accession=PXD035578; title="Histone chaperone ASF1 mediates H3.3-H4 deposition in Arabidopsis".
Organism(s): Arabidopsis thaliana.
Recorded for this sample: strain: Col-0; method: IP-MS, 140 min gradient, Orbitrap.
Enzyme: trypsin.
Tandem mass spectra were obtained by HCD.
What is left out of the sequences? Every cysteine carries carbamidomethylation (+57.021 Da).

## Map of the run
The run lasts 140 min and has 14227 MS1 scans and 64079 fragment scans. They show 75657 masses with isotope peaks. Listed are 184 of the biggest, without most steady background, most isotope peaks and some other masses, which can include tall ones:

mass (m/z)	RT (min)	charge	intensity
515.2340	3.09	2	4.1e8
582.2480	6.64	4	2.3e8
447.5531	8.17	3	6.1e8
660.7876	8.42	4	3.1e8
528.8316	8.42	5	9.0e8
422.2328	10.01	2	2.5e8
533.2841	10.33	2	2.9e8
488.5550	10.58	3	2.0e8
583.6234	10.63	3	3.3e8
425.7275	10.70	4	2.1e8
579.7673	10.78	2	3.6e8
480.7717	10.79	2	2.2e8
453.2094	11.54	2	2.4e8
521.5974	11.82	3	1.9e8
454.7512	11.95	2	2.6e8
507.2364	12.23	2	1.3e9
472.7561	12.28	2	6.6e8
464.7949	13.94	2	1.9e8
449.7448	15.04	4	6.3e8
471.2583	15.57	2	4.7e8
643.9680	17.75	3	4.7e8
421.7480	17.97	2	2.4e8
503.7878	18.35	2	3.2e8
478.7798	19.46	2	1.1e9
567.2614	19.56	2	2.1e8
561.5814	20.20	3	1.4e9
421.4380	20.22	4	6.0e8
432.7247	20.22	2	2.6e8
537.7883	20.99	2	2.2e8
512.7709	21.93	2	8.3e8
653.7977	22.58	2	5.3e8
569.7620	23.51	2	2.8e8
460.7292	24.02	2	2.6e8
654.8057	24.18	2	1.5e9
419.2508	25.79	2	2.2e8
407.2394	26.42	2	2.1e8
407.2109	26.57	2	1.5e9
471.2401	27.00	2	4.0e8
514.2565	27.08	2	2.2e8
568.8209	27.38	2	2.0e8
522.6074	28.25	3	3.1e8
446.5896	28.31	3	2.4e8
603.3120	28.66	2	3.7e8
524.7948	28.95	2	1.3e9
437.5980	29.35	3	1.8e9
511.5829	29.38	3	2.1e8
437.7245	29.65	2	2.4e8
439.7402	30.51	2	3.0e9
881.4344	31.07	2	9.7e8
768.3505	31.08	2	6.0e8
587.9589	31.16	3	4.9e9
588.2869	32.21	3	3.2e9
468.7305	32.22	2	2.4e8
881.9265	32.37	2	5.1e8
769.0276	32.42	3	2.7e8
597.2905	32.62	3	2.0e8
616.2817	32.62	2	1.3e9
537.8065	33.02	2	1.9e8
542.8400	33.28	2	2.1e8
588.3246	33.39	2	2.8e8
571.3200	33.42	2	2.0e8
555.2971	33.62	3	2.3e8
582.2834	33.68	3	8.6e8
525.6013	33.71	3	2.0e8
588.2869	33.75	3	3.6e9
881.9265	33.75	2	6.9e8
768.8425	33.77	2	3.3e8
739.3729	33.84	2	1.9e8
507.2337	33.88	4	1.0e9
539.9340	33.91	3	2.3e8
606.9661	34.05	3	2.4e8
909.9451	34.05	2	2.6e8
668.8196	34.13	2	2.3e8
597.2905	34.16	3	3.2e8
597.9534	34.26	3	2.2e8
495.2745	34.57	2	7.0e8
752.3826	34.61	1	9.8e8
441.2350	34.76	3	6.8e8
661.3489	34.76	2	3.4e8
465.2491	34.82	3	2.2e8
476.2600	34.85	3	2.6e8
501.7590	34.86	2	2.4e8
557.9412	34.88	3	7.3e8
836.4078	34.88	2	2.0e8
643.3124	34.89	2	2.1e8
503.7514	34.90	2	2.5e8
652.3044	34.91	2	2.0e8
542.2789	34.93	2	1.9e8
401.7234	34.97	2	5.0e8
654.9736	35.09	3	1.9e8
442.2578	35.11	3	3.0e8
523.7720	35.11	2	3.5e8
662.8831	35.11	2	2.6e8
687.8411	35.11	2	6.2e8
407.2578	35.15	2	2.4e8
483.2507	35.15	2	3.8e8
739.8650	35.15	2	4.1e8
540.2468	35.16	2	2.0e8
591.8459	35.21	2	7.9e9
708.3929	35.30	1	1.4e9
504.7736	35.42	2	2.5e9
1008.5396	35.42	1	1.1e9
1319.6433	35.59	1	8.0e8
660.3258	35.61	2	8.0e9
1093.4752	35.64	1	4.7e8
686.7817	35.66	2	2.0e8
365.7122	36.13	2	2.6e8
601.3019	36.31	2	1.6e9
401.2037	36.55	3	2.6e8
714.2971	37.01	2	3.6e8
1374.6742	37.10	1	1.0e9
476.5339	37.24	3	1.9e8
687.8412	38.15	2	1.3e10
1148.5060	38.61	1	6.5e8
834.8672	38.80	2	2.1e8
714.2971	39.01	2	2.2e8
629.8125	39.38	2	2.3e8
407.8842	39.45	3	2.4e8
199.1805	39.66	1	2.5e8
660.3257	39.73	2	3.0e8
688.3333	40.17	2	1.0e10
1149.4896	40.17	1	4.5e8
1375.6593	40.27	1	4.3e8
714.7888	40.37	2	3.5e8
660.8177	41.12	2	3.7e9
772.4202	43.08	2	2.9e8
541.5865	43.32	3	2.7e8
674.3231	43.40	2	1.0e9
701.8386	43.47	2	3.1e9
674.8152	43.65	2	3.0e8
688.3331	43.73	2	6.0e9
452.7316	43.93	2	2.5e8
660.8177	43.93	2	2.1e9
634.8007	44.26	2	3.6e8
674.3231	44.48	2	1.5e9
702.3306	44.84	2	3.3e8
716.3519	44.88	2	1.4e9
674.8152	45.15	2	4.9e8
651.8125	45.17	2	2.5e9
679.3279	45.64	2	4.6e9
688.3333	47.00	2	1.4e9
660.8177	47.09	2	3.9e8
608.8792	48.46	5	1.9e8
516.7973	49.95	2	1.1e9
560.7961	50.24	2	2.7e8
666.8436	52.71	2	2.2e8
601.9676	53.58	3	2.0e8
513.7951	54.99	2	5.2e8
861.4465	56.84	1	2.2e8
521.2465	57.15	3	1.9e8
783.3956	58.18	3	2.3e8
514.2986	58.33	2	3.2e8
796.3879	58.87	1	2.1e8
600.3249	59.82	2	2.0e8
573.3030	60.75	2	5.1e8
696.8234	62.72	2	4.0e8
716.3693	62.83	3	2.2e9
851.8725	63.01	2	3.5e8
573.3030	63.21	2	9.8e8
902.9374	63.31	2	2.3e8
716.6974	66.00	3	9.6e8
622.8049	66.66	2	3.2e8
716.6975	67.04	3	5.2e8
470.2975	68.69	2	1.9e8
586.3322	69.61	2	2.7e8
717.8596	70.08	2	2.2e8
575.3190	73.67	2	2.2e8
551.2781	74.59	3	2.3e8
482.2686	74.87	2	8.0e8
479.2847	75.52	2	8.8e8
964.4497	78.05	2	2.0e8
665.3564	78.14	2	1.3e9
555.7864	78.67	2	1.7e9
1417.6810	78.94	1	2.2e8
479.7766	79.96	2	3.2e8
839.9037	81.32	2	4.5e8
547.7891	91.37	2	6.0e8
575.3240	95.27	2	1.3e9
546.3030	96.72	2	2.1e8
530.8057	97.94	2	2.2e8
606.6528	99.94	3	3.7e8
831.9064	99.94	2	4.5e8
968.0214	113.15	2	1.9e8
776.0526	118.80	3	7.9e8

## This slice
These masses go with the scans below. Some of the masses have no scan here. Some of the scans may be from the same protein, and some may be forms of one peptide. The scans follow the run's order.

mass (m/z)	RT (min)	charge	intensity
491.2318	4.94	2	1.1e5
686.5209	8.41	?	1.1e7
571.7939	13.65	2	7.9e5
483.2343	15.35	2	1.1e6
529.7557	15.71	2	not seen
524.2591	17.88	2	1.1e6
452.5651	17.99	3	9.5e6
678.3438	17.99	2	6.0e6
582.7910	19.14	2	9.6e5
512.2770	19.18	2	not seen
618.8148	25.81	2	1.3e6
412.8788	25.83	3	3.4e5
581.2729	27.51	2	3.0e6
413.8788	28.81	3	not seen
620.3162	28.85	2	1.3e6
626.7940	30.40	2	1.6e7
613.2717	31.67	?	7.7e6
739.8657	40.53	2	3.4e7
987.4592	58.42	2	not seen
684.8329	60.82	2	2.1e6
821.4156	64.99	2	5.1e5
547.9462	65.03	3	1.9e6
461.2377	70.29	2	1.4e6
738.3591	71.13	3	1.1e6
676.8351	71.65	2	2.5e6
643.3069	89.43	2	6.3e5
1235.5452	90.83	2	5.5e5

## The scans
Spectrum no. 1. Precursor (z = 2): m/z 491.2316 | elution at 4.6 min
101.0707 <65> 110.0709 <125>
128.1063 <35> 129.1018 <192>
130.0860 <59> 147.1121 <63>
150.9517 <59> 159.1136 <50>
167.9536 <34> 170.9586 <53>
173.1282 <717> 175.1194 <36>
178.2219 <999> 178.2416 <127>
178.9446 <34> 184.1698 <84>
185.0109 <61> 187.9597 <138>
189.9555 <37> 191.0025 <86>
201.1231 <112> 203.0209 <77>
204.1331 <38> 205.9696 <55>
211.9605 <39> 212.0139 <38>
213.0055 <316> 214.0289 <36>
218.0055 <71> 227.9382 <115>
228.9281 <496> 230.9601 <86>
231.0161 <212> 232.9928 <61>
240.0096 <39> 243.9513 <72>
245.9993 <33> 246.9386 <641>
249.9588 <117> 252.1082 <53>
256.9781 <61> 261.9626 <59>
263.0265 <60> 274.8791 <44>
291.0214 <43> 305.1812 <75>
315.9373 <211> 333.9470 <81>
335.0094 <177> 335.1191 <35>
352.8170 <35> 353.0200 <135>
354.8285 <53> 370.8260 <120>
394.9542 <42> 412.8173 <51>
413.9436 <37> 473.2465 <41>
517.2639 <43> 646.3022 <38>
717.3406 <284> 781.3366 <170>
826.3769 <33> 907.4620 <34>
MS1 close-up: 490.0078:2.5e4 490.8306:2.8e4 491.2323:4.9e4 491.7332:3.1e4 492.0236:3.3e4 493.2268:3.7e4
Match: TVAEM[Oxidation]ETGK, 98%
Peak identities:
| m/z | ion |
|---|---|
| 173.1282 | a2 |
| 717.3406 | y7-CH4SO |
| 129.1018 | y1-H2O |
| 781.3366 | y7 |
| 201.1231 | b2 |
| 305.1812 | y3 |
| 147.1121 | y1 |
| 130.0860 | y1-NH3 |
| 646.3022 | y6-CH4SO |
| 204.1331 | y2 |

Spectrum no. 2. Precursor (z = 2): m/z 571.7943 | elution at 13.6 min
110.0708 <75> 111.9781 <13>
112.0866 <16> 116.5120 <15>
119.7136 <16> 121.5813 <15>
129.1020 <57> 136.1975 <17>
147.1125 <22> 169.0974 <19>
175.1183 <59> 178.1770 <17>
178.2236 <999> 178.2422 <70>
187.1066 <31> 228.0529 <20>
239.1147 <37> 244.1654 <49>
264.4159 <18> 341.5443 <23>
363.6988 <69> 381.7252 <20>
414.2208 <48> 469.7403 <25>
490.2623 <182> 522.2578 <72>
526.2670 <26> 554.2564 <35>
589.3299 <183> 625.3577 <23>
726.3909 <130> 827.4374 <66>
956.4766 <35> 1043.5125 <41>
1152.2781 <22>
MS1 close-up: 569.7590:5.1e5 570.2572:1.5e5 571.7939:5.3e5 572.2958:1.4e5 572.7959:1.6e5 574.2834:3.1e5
Match: VSETHVSVER, 99%
Peak identities:
| m/z | ion |
|---|---|
| 589.3299 | y5 |
| 490.2623 | y4 |
| 726.3909 | y6 |
| 110.0708 | imm H |
| 522.2578 | y9^2 |
| 363.6988 | y6^2 |
| 827.4374 | y7 |
| 175.1183 | y1 |
| 414.2208 | y7^2 |
| 1043.5125 | y9 |
| 239.1147 | TH internal |
| 554.2564 | b5 |
| 956.4766 | y8 |
| 187.1066 | b2 |
| 469.7403 | y8-H2O^2 |
| 169.0974 | b2-H2O |
| 112.0866 | imm R-NH3 |

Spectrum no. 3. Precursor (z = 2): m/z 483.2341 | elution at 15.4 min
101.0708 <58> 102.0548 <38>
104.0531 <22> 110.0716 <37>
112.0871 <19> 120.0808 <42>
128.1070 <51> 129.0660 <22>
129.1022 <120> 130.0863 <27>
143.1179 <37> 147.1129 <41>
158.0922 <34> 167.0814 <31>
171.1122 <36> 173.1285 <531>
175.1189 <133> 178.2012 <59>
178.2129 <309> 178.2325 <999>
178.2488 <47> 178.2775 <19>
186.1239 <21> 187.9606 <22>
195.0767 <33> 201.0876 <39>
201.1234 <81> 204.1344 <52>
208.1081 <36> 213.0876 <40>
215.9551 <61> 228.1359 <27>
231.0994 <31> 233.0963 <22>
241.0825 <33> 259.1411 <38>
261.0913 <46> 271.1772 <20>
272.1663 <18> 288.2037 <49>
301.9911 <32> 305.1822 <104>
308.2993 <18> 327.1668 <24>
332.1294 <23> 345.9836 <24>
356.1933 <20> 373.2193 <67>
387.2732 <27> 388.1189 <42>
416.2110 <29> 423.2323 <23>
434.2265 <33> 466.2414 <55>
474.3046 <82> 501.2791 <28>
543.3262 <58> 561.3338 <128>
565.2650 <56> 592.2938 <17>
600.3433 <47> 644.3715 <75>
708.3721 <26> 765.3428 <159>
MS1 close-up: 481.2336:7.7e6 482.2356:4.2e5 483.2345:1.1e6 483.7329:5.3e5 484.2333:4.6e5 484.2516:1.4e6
Relative to scan 1, the neutral mass is about 16.00 Da lighter. The peaks in common include scan 1's b2, y1, y2 and y3. Moved by the same mass: that scan's y7 to 765.3428.
Match: TVAEMETGK, 99%
Peak identities:
| m/z | ion |
|---|---|
| 173.1285 | a2 |
| 765.3428 | y7 |
| 129.1022 | y1-H2O |
| 305.1822 | y3 |
| 201.1234 | b2 |
| 565.2650 | y5 |
| 204.1344 | y2 |
| 147.1129 | y1 |
| 102.0548 | imm E |
| 434.2265 | y4 |
| 416.2110 | y4-H2O |
| 130.0863 | y1-NH3 |
| 332.1294 | AEM internal |
| 104.0531 | imm M |
| 186.1239 | y2-H2O |
Likely co-fragmented peptide: EEM[Oxidation]SSVLR/2 at m/z 483.73, with y1 175.1189, y2 288.2037, y3 387.2732, y4 474.3046, y5 561.3338, y6 708.3721

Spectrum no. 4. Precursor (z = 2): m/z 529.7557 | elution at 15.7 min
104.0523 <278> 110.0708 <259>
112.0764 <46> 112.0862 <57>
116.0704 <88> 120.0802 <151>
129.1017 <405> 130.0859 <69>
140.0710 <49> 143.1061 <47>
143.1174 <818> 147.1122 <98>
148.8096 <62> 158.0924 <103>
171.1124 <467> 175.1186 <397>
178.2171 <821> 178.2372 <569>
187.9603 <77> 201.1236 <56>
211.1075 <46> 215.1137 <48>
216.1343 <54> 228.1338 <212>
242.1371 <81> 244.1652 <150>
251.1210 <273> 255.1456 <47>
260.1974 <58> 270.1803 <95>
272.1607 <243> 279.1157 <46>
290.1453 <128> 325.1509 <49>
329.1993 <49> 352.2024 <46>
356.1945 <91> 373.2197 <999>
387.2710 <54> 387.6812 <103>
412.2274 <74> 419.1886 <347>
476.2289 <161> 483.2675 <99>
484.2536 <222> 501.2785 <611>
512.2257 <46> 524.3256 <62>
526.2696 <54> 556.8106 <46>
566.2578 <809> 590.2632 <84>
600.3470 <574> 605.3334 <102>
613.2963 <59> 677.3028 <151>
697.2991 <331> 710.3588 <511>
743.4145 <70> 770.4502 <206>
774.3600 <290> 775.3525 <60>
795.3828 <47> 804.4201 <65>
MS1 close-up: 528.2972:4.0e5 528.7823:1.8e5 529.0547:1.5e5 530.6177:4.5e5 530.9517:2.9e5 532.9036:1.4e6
Match: GLNPSNPM[Oxidation]GR, 90%
Peak identities:
| m/z | ion |
|---|---|
| 143.1174 | a2 |
| 566.2578 | b6-NH3 |
| 710.3588 | y7-CH4SO |
| 171.1124 | b2 |
| 175.1186 | y1 |
| 774.3600 | y7 |
| 104.0523 | imm M |
| 476.2289 | y4 |
| 677.3028 | y6 |
| 387.6812 | y7^2 |
| 158.0924 | y1-NH3 |
| 412.2274 | y4-CH4SO |
| 112.0862 | imm R-NH3 |
| 526.2696 | y5-CH4SO |
| 215.1137 | y2-NH3 |

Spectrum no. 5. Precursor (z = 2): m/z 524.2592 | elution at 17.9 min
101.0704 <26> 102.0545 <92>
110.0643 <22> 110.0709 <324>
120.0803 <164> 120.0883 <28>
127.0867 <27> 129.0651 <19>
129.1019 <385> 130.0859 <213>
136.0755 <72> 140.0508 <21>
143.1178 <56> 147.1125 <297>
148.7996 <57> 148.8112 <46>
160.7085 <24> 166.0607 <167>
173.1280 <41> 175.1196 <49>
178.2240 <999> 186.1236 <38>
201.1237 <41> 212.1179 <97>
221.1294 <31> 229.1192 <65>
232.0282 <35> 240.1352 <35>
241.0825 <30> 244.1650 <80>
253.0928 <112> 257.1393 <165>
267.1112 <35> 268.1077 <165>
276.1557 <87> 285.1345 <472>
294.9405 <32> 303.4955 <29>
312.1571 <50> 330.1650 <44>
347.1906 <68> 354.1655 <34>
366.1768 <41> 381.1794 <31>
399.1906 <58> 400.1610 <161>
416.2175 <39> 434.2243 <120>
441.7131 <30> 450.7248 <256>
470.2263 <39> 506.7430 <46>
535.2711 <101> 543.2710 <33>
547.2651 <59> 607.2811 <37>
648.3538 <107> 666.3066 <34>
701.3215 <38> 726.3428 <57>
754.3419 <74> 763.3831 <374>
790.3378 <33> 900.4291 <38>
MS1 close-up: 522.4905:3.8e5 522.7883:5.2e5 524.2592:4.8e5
Match: FHDLTSAEK, 99%
Peak identities:
| m/z | ion |
|---|---|
| 285.1345 | b2 |
| 129.1019 | y1-H2O |
| 763.3831 | y7 |
| 110.0709 | imm H |
| 147.1125 | y1 |
| 450.7248 | y8^2 |
| 130.0859 | y1-NH3 |
| 257.1393 | a2 |
| 120.0803 | imm F |
| 400.1610 | b3 |
| 434.2243 | y4 |
| 253.0928 | HD internal |
| 648.3538 | y6 |
| 535.2711 | y5 |
| 102.0545 | imm E |
| 276.1557 | y2 |
| 754.3419 | b7-H2O |
| 347.1906 | y3 |
| 229.1192 | DL internal |
| 330.1650 | y3-NH3 |
| 201.1237 | DL-CO internal |
| 366.1768 | HDL internal |
| 416.2175 | y4-H2O |
| 701.3215 | b6 |
| 441.7131 | y8-H2O^2 |

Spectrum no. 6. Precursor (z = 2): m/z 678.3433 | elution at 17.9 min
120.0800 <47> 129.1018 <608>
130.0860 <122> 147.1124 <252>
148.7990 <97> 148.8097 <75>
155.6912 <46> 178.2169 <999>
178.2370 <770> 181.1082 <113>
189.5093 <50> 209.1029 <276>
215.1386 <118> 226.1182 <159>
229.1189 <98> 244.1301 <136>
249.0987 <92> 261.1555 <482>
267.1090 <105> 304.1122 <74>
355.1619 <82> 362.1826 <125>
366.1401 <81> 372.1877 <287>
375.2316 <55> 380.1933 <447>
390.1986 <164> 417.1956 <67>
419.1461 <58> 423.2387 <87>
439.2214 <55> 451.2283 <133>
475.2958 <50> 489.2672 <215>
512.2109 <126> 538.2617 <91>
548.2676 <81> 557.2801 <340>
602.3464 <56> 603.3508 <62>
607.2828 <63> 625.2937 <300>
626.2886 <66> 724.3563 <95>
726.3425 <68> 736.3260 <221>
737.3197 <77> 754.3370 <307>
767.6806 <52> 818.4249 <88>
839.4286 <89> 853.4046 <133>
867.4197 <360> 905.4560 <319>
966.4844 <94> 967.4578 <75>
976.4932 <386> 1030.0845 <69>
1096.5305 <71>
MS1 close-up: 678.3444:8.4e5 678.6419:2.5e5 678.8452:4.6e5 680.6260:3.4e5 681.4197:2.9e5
Match: LEHASSEIVENK, 99%
Peak identities:
| m/z | ion |
|---|---|
| 129.1018 | y1-H2O |
| 261.1555 | y2 |
| 380.1933 | b3 |
| 976.4932 | y9 |
| 867.4197 | b8 |
| 557.2801 | y10^2 |
| 905.4560 | y8 |
| 754.3370 | b7 |
| 625.2937 | b6 |
| 372.1877 | y3-H2O |
| 209.1029 | HA internal |
| 147.1124 | y1 |
| 736.3260 | b7-H2O |
| 489.2672 | y4 |
| 390.1986 | y3 |
| 244.1301 | y2-NH3 |
| 451.2283 | b4 |
| 362.1826 | b3-H2O |
| 130.0860 | y1-NH3 |
| 215.1386 | a2 |
| 181.1082 | HA-CO internal |
| 267.1090 | EH internal |
| 229.1189 | VE internal |
| 966.4844 | b9 |
| 249.0987 | EH-H2O internal |
| 538.2617 | b5 |
| 839.4286 | a8 |
| 818.4249 | y7 |
| 548.2676 | b10^2 |
| 304.1122 | SSE internal |
| 1096.5305 | y10-NH3 |
| 726.3425 | a7 |
| 417.1956 | SSEI internal |
| 607.2828 | b6-H2O |
| 602.3464 | y5 |

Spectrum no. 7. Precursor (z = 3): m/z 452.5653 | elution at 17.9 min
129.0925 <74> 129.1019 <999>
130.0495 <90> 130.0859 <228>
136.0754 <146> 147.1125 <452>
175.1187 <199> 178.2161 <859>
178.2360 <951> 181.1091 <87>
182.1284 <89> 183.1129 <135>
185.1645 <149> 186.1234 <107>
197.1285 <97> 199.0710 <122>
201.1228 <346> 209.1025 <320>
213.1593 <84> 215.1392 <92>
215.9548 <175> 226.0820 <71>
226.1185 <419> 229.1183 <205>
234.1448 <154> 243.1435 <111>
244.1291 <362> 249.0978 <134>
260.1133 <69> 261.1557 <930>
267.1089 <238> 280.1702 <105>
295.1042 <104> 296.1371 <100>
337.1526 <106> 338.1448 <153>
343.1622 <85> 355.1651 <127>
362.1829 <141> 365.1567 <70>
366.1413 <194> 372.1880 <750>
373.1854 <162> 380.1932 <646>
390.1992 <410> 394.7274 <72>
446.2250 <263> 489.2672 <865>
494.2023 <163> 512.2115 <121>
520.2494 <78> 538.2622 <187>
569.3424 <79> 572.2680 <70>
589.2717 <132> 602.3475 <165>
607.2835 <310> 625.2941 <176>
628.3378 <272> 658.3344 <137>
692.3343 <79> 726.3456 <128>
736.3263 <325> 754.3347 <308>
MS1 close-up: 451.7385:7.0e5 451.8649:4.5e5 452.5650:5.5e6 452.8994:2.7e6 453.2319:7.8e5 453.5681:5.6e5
Same neutral mass as scan 6, at another charge and at about the same time. Recurring here: that scan's b5, b6, b7, y1, y2, y3, y4 and y5.
Match: LEHASSEIVENK, 99%
Peak identities:
| m/z | ion |
|---|---|
| 129.1019 | y1-H2O |
| 261.1557 | y2 |
| 489.2672 | y4 |
| 372.1880 | y3-H2O |
| 380.1932 | b3 |
| 147.1125 | y1 |
| 226.1185 | b4^2 |
| 390.1992 | y3 |
| 244.1291 | y2-NH3 |
| 201.1228 | VE-CO internal |
| 736.3263 | b7-H2O |
| 209.1025 | HA internal |
| 607.2835 | b6-H2O |
| 754.3347 | b7 |
| 267.1089 | EH internal |
| 130.0859 | y1-NH3 |
| 229.1183 | VE internal |
| 538.2622 | b5 |
| 625.2941 | b6 |
| 602.3475 | y5 |
| 338.1448 | EHA internal |
| 185.1645 | IV-CO internal |
| 362.1829 | b3-H2O |
| 249.0978 | EH-H2O internal |
| 726.3456 | a7 |
| 243.1435 | y2-H2O |
| 296.1371 | HAS internal |
| 215.1392 | a2 |
| 181.1091 | HA-CO internal |
| 343.1622 | VEN internal |
| 213.1593 | IV internal |
| 520.2494 | b5-H2O |

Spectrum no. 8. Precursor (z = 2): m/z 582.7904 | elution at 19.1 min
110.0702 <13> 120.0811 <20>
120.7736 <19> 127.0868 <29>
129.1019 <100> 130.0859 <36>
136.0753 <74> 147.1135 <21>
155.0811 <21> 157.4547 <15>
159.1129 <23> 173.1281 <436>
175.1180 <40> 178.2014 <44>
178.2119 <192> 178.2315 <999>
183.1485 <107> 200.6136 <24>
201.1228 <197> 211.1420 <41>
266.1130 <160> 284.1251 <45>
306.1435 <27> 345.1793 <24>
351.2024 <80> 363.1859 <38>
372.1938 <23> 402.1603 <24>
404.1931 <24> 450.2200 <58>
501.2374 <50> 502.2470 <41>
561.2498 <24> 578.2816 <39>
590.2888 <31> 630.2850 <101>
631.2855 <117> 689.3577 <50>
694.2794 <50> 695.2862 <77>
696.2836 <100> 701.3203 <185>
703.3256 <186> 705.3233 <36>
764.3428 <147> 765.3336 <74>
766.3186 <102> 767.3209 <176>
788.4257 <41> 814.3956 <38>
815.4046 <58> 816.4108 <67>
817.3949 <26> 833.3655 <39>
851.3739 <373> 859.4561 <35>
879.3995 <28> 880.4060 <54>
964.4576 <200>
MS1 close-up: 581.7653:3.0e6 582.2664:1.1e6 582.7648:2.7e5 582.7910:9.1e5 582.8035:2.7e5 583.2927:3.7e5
Match: SIISGEQSSEK, 99%
Peak identities:
| m/z | ion |
|---|---|
| 173.1281 | a2 |
| 851.3739 | y8 |
| 964.4576 | y9 |
| 201.1228 | b2 |
| 764.3428 | y7 |
| 129.1019 | y1-H2O |
| 450.2200 | y4 |
| 578.2816 | y5 |
| 833.3655 | y8-H2O |
| 363.1859 | y3 |
| 130.0859 | y1-NH3 |
| 561.2498 | y5-NH3 |
| 402.1603 | SGEQ internal |
| 345.1793 | y3-H2O |
| 147.1135 | y1 |

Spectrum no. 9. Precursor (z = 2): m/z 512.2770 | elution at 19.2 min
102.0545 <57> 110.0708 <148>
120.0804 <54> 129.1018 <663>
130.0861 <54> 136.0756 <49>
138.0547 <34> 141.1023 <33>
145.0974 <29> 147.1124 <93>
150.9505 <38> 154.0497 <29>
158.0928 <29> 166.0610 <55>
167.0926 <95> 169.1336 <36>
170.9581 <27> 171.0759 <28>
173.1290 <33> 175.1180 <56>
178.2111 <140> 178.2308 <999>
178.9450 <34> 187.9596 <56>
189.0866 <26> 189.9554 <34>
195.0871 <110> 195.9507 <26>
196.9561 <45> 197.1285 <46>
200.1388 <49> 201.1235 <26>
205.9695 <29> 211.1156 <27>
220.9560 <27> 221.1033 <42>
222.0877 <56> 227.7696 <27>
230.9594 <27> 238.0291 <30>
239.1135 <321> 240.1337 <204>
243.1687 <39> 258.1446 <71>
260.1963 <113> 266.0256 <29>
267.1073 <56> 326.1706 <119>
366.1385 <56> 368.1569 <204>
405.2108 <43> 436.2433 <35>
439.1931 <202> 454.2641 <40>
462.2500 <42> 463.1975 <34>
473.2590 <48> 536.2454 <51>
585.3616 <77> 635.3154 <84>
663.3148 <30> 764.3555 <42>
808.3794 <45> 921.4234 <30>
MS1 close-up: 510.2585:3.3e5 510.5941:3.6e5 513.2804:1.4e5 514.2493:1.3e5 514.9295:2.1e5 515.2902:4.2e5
Match: THEAPVEKL, 99%
Peak identities:
| m/z | ion |
|---|---|
| 239.1135 | b2 |
| 368.1569 | b3 |
| 439.1931 | b4 |
| 110.0708 | imm H |
| 326.1706 | PVE internal |
| 260.1963 | y2 |
| 635.3154 | b6 |
| 585.3616 | y5 |
| 102.0545 | imm E |
| 536.2454 | b5 |
| 221.1033 | b2-H2O |
| 764.3555 | b7 |
| 454.2641 | PVEK internal |
| 243.1687 | y2-NH3 |
| 211.1156 | a2 |

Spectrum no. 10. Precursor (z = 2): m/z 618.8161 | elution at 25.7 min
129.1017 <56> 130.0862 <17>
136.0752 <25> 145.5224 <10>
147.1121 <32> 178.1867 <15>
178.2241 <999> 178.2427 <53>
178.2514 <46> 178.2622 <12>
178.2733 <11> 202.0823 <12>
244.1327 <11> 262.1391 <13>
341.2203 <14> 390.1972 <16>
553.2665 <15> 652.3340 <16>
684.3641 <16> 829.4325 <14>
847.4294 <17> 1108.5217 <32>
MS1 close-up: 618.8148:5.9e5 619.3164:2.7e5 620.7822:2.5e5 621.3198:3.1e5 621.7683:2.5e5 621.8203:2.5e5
Match: KGGGLGDVYQDK, 99%
Peak identities:
| m/z | ion |
|---|---|
| 129.1017 | y1-H2O |
| 1108.5217 | y11 |
| 147.1121 | y1 |
| 136.0752 | imm Y |
| 847.4294 | b9 |
| 130.0862 | y1-NH3 |
| 684.3641 | b8 |
| 390.1972 | y3 |
| 652.3340 | y5 |
| 553.2665 | y4 |
| 262.1391 | y2 |
| 244.1327 | y2-H2O |

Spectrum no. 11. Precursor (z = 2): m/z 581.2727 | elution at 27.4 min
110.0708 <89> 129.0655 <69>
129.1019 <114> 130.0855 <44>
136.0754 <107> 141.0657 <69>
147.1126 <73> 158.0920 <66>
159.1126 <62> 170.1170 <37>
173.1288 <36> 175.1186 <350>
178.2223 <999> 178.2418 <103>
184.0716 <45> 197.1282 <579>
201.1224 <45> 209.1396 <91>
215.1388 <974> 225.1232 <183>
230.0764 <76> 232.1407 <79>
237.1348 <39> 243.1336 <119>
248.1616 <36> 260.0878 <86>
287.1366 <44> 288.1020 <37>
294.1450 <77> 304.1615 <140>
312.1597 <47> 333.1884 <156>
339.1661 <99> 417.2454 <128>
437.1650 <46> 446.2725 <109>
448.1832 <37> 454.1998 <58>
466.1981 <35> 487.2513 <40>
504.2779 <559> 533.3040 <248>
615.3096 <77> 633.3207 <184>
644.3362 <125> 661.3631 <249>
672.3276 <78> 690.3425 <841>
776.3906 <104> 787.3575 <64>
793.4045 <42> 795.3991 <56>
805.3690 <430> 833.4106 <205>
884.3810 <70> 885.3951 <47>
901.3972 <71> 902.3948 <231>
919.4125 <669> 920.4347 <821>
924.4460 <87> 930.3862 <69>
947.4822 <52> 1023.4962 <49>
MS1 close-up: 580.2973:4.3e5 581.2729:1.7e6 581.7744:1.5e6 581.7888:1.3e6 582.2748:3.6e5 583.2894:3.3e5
Match: ELNDGESLER, 99%
Peak identities:
| m/z | ion |
|---|---|
| 215.1388 | a2 |
| 690.3425 | y6 |
| 919.4125 | y8 |
| 504.2779 | y4 |
| 805.3690 | y7 |
| 175.1186 | y1 |
| 633.3207 | y5 |
| 225.1232 | b2-H2O |
| 304.1615 | y2 |
| 417.2454 | y3 |
| 243.1336 | b2 |
| 339.1661 | b3-H2O |
| 672.3276 | y6-H2O |
| 615.3096 | y5-H2O |
| 230.0764 | ND internal |
| 901.3972 | y8-H2O |
| 158.0920 | y1-NH3 |
| 787.3575 | y7-H2O |
| 201.1224 | SL internal |
| 287.1366 | y2-NH3 |
| 487.2513 | y4-NH3 |
| 173.1288 | SL-CO internal |
Likely co-fragmented peptide: ELSGDQSLTGR/2 at m/z 581.79, with y2 232.1407, y3 333.1884, y4 446.2725, y5 533.3040, y6 661.3631, y7 776.3906, y8 833.4106

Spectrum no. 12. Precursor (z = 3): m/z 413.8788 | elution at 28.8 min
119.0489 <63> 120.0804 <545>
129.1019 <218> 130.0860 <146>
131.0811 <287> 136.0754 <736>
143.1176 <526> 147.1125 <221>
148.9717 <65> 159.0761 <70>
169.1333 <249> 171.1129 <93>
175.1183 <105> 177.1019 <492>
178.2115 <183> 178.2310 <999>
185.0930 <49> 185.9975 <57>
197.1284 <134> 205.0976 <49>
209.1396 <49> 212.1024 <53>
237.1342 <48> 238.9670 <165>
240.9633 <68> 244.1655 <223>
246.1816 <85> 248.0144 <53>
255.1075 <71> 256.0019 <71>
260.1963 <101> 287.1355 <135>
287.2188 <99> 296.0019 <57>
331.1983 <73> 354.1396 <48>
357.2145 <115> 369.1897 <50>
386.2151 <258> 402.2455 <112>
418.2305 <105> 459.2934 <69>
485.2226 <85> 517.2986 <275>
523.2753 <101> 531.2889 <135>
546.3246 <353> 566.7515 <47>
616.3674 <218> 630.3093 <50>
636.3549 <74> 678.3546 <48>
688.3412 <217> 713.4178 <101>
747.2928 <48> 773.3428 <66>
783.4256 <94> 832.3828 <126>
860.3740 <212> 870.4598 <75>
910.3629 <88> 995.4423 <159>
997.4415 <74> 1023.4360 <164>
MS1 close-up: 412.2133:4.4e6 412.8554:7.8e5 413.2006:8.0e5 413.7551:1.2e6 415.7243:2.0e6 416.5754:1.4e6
Match: SANPSFLHPNR, 99%
Peak identities:
| m/z | ion |
|---|---|
| 120.0804 | imm F |
| 131.0811 | a2 |
| 386.2151 | y3 |
| 175.1183 | y1 |
| 523.2753 | y4 |
| 783.4256 | y6 |
| 870.4598 | y7 |
| 636.3549 | y5 |
| 255.1075 | b3-H2O |
| 159.0761 | b2 |
| 369.1897 | y3-NH3 |

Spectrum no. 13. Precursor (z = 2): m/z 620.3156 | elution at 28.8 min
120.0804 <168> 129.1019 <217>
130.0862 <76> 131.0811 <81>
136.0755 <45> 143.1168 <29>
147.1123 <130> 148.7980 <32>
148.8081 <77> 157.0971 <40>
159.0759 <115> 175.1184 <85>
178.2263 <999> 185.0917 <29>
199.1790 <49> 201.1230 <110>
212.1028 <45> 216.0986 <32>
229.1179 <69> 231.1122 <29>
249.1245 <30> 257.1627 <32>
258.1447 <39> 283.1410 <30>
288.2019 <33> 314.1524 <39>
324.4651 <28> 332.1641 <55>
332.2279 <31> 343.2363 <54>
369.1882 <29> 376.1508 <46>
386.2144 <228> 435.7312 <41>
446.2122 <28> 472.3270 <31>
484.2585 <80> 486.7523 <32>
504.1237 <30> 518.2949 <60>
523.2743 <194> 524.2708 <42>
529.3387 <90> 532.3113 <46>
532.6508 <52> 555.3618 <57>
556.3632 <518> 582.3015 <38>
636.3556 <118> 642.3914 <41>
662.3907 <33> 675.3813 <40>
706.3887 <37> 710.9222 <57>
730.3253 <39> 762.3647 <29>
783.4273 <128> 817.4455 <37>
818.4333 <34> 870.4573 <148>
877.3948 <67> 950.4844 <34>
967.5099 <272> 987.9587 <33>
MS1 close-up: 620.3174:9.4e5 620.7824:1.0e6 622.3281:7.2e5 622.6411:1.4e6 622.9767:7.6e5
Same neutral mass as scan 12, at another charge and at about the same time. The peaks in common include that scan's b2, y1, y3, y4, y5, y6 and y7.
Match: SANPSFLHPNR, 99%
Peak identities:
| m/z | ion |
|---|---|
| 967.5099 | y8 |
| 386.2144 | y3 |
| 523.2743 | y4 |
| 120.0804 | imm F |
| 870.4573 | y7 |
| 783.4273 | y6 |
| 636.3556 | y5 |
| 159.0759 | b2 |
| 175.1184 | y1 |
| 131.0811 | a2 |
| 484.2585 | y8^2 |
| 435.7312 | y7^2 |
| 582.3015 | PSFLH internal |
| 950.4844 | y8-NH3 |
| 283.1410 | ANP internal |
| 369.1882 | y3-NH3 |

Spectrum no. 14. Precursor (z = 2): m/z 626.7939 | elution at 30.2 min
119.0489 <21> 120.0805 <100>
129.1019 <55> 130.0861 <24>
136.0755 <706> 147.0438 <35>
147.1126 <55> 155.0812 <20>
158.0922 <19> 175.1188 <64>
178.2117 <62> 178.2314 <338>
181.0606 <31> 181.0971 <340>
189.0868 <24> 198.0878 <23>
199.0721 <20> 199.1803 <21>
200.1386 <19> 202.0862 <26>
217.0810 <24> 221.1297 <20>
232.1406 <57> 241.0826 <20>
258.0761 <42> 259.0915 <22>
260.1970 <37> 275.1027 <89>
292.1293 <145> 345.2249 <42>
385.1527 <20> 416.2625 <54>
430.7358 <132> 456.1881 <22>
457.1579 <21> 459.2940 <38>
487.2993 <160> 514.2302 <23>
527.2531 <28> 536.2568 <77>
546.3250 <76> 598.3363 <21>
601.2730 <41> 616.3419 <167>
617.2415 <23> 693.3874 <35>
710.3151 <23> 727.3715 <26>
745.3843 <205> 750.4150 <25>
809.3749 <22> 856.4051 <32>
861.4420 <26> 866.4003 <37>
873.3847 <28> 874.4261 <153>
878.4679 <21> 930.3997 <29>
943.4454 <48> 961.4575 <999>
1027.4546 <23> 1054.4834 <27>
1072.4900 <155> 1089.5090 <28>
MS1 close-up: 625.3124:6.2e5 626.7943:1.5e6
Match: YQSEEEAALGR, 99%
Peak identities:
| m/z | ion |
|---|---|
| 961.4575 | y9 |
| 136.0755 | imm Y |
| 745.3843 | y7 |
| 616.3419 | y6 |
| 487.2993 | y5 |
| 1072.4900 | y10-NH3 |
| 874.4261 | y8 |
| 292.1293 | b2 |
| 275.1027 | b2-NH3 |
| 536.2568 | y10-H2O^2 |
| 175.1188 | y1 |
| 232.1406 | y2 |
| 416.2625 | y4 |
| 943.4454 | y9-H2O |
| 345.2249 | y3 |
| 1089.5090 | y10 |
| 727.3715 | y7-H2O |
| 217.0810 | SE internal |
| 189.0868 | SE-CO internal |
| 259.0915 | EE internal |
| 598.3363 | y6-H2O |
| 199.0721 | SE-H2O internal |
| 241.0826 | EE-H2O internal |
| 158.0922 | y1-NH3 |

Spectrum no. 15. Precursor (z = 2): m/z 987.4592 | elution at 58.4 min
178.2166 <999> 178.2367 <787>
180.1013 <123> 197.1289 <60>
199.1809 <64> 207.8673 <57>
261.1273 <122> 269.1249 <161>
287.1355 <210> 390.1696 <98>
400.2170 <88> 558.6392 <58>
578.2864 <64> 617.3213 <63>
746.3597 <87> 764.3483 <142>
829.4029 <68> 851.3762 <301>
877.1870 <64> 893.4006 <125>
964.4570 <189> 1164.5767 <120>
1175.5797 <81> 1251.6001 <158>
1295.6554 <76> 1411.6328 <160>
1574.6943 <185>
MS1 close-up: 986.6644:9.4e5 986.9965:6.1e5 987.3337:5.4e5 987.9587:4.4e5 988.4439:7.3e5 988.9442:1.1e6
Relative to scan 8, the neutral mass is about 809.34 Da heavier. Shared peaks include scan 8's y5, y7, y8 and y9.
Match: ASQIYCSSIISGEQSSEK, 99%
Peak identities:
| m/z | ion |
|---|---|
| 851.3762 | y8 |
| 287.1355 | b3 |
| 964.4570 | y9 |
| 1574.6943 | y14 |
| 269.1249 | b3-H2O |
| 1411.6328 | y13 |
| 1251.6001 | y12 |
| 764.3483 | y7 |
| 1164.5767 | y11 |
| 400.2170 | b4 |
| 578.2864 | y5 |

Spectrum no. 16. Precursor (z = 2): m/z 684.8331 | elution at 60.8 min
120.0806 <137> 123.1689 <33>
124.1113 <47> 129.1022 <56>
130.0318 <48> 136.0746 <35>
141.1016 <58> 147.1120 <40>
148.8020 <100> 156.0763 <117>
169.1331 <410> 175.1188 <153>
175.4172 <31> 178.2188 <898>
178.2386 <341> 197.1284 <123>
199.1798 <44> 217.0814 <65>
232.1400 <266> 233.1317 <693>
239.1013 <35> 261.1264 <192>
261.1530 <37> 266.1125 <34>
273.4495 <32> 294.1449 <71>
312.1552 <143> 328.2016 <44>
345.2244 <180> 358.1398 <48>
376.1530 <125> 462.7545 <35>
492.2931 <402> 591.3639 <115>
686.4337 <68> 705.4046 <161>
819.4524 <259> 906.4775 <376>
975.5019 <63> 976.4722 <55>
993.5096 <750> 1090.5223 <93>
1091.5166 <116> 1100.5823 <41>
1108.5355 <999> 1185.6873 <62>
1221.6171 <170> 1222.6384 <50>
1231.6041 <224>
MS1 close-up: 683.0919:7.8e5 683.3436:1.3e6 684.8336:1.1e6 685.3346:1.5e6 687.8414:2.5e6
Match: M[Oxidation]LDSSNNVFLGR, 99%
Peak identities:
| m/z | ion |
|---|---|
| 1108.5355 | y10 |
| 993.5096 | y9 |
| 233.1317 | a2 |
| 492.2931 | y4 |
| 906.4775 | y8 |
| 232.1400 | y2 |
| 819.4524 | y7 |
| 261.1264 | b2 |
| 345.2244 | y3 |
| 1221.6171 | y11 |
| 705.4046 | y6 |
| 175.1188 | y1 |
| 312.1552 | b3-CH4SO |
| 120.0806 | imm F |
| 376.1530 | b3 |
| 197.1284 | b2-CH4SO |
| 1091.5166 | y10-NH3 |
| 591.3639 | y5 |
| 1090.5223 | y10-H2O |
| 975.5019 | y9-H2O |
| 358.1398 | b3-H2O |
| 328.2016 | y3-NH3 |

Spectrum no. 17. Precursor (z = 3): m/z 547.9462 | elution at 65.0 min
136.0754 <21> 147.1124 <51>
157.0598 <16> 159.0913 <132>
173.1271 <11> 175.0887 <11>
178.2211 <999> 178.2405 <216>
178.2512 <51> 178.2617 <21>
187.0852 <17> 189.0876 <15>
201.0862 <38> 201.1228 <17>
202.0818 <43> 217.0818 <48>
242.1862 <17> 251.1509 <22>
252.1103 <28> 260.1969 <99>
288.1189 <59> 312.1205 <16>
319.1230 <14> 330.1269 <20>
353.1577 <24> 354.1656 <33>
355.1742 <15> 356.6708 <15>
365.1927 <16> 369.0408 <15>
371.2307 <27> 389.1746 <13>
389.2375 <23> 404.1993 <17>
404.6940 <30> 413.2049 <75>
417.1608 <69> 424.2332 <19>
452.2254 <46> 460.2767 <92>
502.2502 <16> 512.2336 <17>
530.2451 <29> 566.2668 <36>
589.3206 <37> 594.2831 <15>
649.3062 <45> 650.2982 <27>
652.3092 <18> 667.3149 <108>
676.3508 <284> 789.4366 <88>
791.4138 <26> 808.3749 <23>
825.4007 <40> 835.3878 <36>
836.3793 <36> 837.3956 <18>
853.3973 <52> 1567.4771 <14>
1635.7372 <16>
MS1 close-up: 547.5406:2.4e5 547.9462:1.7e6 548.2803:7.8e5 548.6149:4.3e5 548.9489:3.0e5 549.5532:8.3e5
Match: SNIHNTWISEAELK, 99%
Peak identities:
| m/z | ion |
|---|---|
| 676.3508 | y6 |
| 159.0913 | imm W |
| 667.3149 | b6 |
| 260.1969 | y2 |
| 460.2767 | y4 |
| 789.4366 | y7 |
| 417.1608 | SEAE internal |
| 288.1189 | SEA internal |
| 853.3973 | b7 |
| 147.1124 | y1 |
| 452.2254 | b4 |
| 649.3062 | b6-H2O |
| 202.0818 | b2 |
| 825.4007 | a7 |
| 589.3206 | y5 |
| 836.3793 | b7-NH3 |
| 566.2668 | b5 |
| 835.3878 | b7-H2O |
| 650.2982 | b6-NH3 |
| 371.2307 | y3-H2O |
| 353.1577 | HNT internal |
| 389.2375 | y3 |
| 330.1269 | EAE internal |
| 424.2332 | a4 |
| 242.1862 | y2-H2O |
| 312.1205 | EAE-H2O internal |
| 365.1927 | NIH internal |

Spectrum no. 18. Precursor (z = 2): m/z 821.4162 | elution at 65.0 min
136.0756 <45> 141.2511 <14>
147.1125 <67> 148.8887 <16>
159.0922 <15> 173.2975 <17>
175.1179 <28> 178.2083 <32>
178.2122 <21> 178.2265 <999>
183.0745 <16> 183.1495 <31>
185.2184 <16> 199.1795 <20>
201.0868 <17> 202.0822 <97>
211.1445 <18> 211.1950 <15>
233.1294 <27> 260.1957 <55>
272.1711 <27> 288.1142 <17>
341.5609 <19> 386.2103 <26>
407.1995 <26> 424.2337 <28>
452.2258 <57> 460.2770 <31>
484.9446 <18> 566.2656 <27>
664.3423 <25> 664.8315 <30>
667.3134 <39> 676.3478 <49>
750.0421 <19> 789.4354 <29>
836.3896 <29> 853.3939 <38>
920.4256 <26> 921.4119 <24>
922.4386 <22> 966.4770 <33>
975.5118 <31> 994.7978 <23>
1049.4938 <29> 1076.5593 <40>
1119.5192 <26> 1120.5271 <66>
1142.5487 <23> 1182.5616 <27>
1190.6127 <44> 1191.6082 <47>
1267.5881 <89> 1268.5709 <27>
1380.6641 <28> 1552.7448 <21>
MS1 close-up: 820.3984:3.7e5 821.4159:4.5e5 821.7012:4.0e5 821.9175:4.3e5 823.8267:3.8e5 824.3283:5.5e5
The same neutral mass as scan 17, at another charge and at about the same time. Recurring here: scan 17's b5, b6, b7, y1, y2, y4, y6 and y7.
Match: SNIHNTWISEAELK, 99%
Peak identities:
| m/z | ion |
|---|---|
| 202.0822 | b2 |
| 147.1125 | y1 |
| 452.2258 | b4 |
| 260.1957 | y2 |
| 676.3478 | y6 |
| 1191.6082 | y10 M+1 |
| 1190.6127 | y10 |
| 1076.5593 | y9 |
| 667.3134 | b6 |
| 853.3939 | b7 |
| 966.4770 | b8 |
| 975.5118 | y8 |
| 460.2770 | y4 |
| 789.4354 | y7 |
| 1182.5616 | b10 |
| 566.2656 | b5 |
| 386.2103 | y7-H2O^2 |
| 664.3423 | y11^2 |
| 159.0922 | imm W |

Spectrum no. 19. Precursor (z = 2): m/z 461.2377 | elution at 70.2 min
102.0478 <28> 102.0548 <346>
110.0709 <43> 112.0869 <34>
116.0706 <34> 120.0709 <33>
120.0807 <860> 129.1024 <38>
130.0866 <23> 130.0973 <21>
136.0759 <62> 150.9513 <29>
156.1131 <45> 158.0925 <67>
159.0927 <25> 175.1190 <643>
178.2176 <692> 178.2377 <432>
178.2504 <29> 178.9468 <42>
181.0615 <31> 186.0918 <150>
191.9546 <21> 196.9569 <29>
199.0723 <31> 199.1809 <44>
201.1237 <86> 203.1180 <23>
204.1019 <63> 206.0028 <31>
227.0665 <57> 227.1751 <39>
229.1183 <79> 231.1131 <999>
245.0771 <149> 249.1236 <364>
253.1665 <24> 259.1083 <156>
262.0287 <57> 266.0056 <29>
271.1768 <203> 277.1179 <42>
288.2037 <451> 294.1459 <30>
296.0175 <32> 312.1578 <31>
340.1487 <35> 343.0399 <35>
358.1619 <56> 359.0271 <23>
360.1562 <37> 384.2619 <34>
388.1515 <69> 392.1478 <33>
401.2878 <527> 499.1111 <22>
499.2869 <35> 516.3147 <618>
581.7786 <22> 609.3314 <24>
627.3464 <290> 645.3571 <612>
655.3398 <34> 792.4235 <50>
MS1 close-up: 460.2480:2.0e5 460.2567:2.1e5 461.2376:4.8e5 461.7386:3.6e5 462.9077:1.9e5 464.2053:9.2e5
Match: EFEDILR, 99%
Peak identities:
| m/z | ion |
|---|---|
| 120.0807 | imm F |
| 175.1190 | y1 |
| 516.3147 | y4 |
| 645.3571 | y5 |
| 401.2878 | y3 |
| 288.2037 | y2 |
| 249.1236 | a2 |
| 102.0548 | a1 |
| 627.3464 | y5-H2O |
| 271.1768 | y2-NH3 |
| 259.1083 | b2-H2O |
| 245.0771 | ED internal |
| 201.1237 | DI-CO internal |
| 229.1183 | DI internal |
| 388.1515 | b3-H2O |
| 158.0925 | y1-NH3 |
| 227.0665 | ED-H2O internal |
| 358.1619 | EDI internal |
| 792.4235 | y6 |
| 199.1809 | IL-CO internal |
| 277.1179 | b2 |
| 227.1751 | IL internal |
| 499.2869 | y4-NH3 |
| 340.1487 | EDI-H2O internal |
| 384.2619 | y3-NH3 |
| 112.0869 | imm R-NH3 |
| 392.1478 | FED internal |

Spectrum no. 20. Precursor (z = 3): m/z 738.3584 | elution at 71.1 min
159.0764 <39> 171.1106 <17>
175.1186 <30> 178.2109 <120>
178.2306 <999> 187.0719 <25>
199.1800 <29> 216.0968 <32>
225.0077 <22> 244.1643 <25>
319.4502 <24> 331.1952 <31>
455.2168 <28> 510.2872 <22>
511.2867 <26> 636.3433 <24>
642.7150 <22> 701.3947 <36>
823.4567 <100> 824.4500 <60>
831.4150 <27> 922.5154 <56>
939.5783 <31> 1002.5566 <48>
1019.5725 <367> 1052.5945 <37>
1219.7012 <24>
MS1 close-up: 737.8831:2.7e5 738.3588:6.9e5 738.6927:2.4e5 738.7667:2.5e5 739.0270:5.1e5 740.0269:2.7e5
Match: SSSCLEDTNSLPVGNLQVHR, 90%
Peak identities:
| m/z | ion |
|---|---|
| 1019.5725 | y9 |
| 823.4567 | y7 |
| 922.5154 | y8 |
| 1002.5566 | y9-NH3 |
| 175.1186 | y1 |
| 831.4150 | y15-NH3^2 |
| 1219.7012 | y11 |
| 510.2872 | y9^2 |

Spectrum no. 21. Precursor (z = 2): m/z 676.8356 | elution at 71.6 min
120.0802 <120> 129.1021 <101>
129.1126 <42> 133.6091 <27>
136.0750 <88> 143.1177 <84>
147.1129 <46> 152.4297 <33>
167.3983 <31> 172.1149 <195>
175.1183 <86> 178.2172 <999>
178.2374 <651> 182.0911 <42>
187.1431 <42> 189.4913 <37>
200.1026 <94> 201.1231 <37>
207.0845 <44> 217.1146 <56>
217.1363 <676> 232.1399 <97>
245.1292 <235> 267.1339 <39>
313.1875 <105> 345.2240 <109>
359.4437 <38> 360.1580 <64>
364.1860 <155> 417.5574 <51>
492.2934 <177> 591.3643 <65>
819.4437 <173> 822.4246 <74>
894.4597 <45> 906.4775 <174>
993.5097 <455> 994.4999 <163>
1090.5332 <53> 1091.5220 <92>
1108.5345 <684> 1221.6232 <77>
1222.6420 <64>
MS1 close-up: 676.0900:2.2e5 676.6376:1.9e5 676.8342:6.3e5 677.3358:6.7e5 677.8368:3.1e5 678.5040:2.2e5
Relative to scan 16, the neutral mass is about 15.99 Da lighter. The peaks in common include scan 16's y3, y4, y5, y7, y8, y9, y10 and y11. Shifted by that mass: scan 16's b2 to 245.1292, b3 to 360.1580.
Match: MLDSSNNVFLGR, 99%
Peak identities:
| m/z | ion |
|---|---|
| 1108.5345 | y10 |
| 217.1363 | a2 |
| 993.5097 | y9 |
| 245.1292 | b2 |
| 492.2934 | y4 |
| 906.4775 | y8 |
| 819.4437 | y7 |
| 120.0802 | imm F |
| 345.2240 | y3 |
| 232.1399 | y2 |
| 175.1183 | y1 |
| 1221.6232 | y11 |
| 591.3643 | y5 |
| 360.1580 | b3 |
| 1090.5332 | y10-H2O |
| 129.1126 | imm R |

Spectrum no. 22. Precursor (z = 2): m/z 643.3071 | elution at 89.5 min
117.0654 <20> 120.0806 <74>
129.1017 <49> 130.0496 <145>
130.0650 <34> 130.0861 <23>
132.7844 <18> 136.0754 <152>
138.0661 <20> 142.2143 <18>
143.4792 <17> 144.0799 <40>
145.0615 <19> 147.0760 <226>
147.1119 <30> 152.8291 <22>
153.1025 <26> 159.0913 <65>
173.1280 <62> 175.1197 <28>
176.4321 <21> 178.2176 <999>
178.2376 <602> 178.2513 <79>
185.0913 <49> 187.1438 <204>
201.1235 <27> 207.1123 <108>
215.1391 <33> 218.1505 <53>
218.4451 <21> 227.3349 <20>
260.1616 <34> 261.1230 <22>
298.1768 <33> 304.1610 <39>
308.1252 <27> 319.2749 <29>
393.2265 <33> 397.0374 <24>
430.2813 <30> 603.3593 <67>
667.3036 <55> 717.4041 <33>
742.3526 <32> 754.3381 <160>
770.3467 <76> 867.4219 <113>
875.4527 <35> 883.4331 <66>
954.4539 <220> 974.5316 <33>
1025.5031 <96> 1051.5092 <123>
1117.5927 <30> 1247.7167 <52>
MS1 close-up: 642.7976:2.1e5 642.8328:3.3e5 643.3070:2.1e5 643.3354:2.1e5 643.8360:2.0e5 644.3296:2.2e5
Match: SFPSLSSFEER, 99%
Peak identities:
| m/z | ion |
|---|---|
| 954.4539 | y8 |
| 754.3381 | y6 |
| 1051.5092 | y9 |
| 867.4219 | y7 |
| 207.1123 | a2 |
| 120.0806 | imm F |
| 667.3036 | y5 |
| 304.1610 | y2 |
| 175.1197 | y1 |

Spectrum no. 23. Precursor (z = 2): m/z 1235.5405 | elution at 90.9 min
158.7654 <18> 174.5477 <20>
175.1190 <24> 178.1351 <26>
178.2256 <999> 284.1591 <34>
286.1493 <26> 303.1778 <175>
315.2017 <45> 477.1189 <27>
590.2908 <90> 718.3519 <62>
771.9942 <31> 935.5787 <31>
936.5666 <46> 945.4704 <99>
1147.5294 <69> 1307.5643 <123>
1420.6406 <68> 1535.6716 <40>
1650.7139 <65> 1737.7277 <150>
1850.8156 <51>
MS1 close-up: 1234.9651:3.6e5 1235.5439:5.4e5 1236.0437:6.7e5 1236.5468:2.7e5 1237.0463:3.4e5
Match: TSLCSALSDDLCSDNLQATDQR, 99%
Peak identities:
| m/z | ion |
|---|---|
| 303.1778 | y2 |
| 1737.7277 | y15 |
| 1307.5643 | y11 |
| 945.4704 | y8 |
| 590.2908 | y5 |
| 1147.5294 | y10 |
| 1420.6406 | y12 |
| 1650.7139 | y14 |
| 718.3519 | y6 |
| 1850.8156 | y16 |
| 1535.6716 | y13 |
| 284.1591 | b3-H2O |
| 286.1493 | y2-NH3 |
| 175.1190 | y1 |

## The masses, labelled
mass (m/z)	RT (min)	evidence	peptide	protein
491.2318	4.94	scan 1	TVAEM[Oxidation]ETGK	CHR4
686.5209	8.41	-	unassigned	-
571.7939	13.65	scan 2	VSETHVSVER	CHR4
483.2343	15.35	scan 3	TVAEMETGK	CHR4
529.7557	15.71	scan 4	GLNPSNPM[Oxidation]GR	CHR4
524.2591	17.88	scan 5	FHDLTSAEK	CHR4
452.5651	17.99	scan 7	LEHASSEIVENK	CHR4
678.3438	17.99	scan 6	LEHASSEIVENK	CHR4
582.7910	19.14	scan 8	SIISGEQSSEK	CHR4
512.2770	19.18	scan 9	THEAPVEKL	CHR4
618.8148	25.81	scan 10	KGGGLGDVYQDK	CHR4
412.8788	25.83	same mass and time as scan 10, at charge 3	KGGGLGDVYQDK	CHR4
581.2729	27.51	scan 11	ELNDGESLER	CHR4
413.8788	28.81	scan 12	SANPSFLHPNR	CHR4
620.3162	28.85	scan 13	SANPSFLHPNR	CHR4
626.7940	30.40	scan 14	YQSEEEAALGR	CHR4
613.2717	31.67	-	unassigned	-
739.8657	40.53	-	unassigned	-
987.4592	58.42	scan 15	ASQIYCSSIISGEQSSEK	CHR4
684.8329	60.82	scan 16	M[Oxidation]LDSSNNVFLGR	CHR4
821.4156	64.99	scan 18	SNIHNTWISEAELK	CHR4
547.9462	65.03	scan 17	SNIHNTWISEAELK	CHR4
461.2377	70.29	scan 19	EFEDILR	CHR4
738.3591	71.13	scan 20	SSSCLEDTNSLPVGNLQVHR	CHR4
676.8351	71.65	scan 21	MLDSSNNVFLGR	CHR4
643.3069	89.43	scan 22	SFPSLSSFEER	CHR4
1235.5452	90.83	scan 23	TSLCSALSDDLCSDNLQATDQR	CHR4

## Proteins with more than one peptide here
- Scans 1, 2, 3, 4, 5, 6, 7, 8, 9, 10, 11, 12, 13, 14, 15, 16, 17, 18, 19, 20, 21, 22 and 23: 18 peptides of Protein CHROMATIN REMODELING 4 (CHR4, F4KBP5). These scans cover residues 157-174, 257-285, 294-303, 375-394, 406-427, 503-512, 561-574, 879-898, 1162-1168, 1206-1217, 1319-1329 and 1919-1951 of its 2223 residues.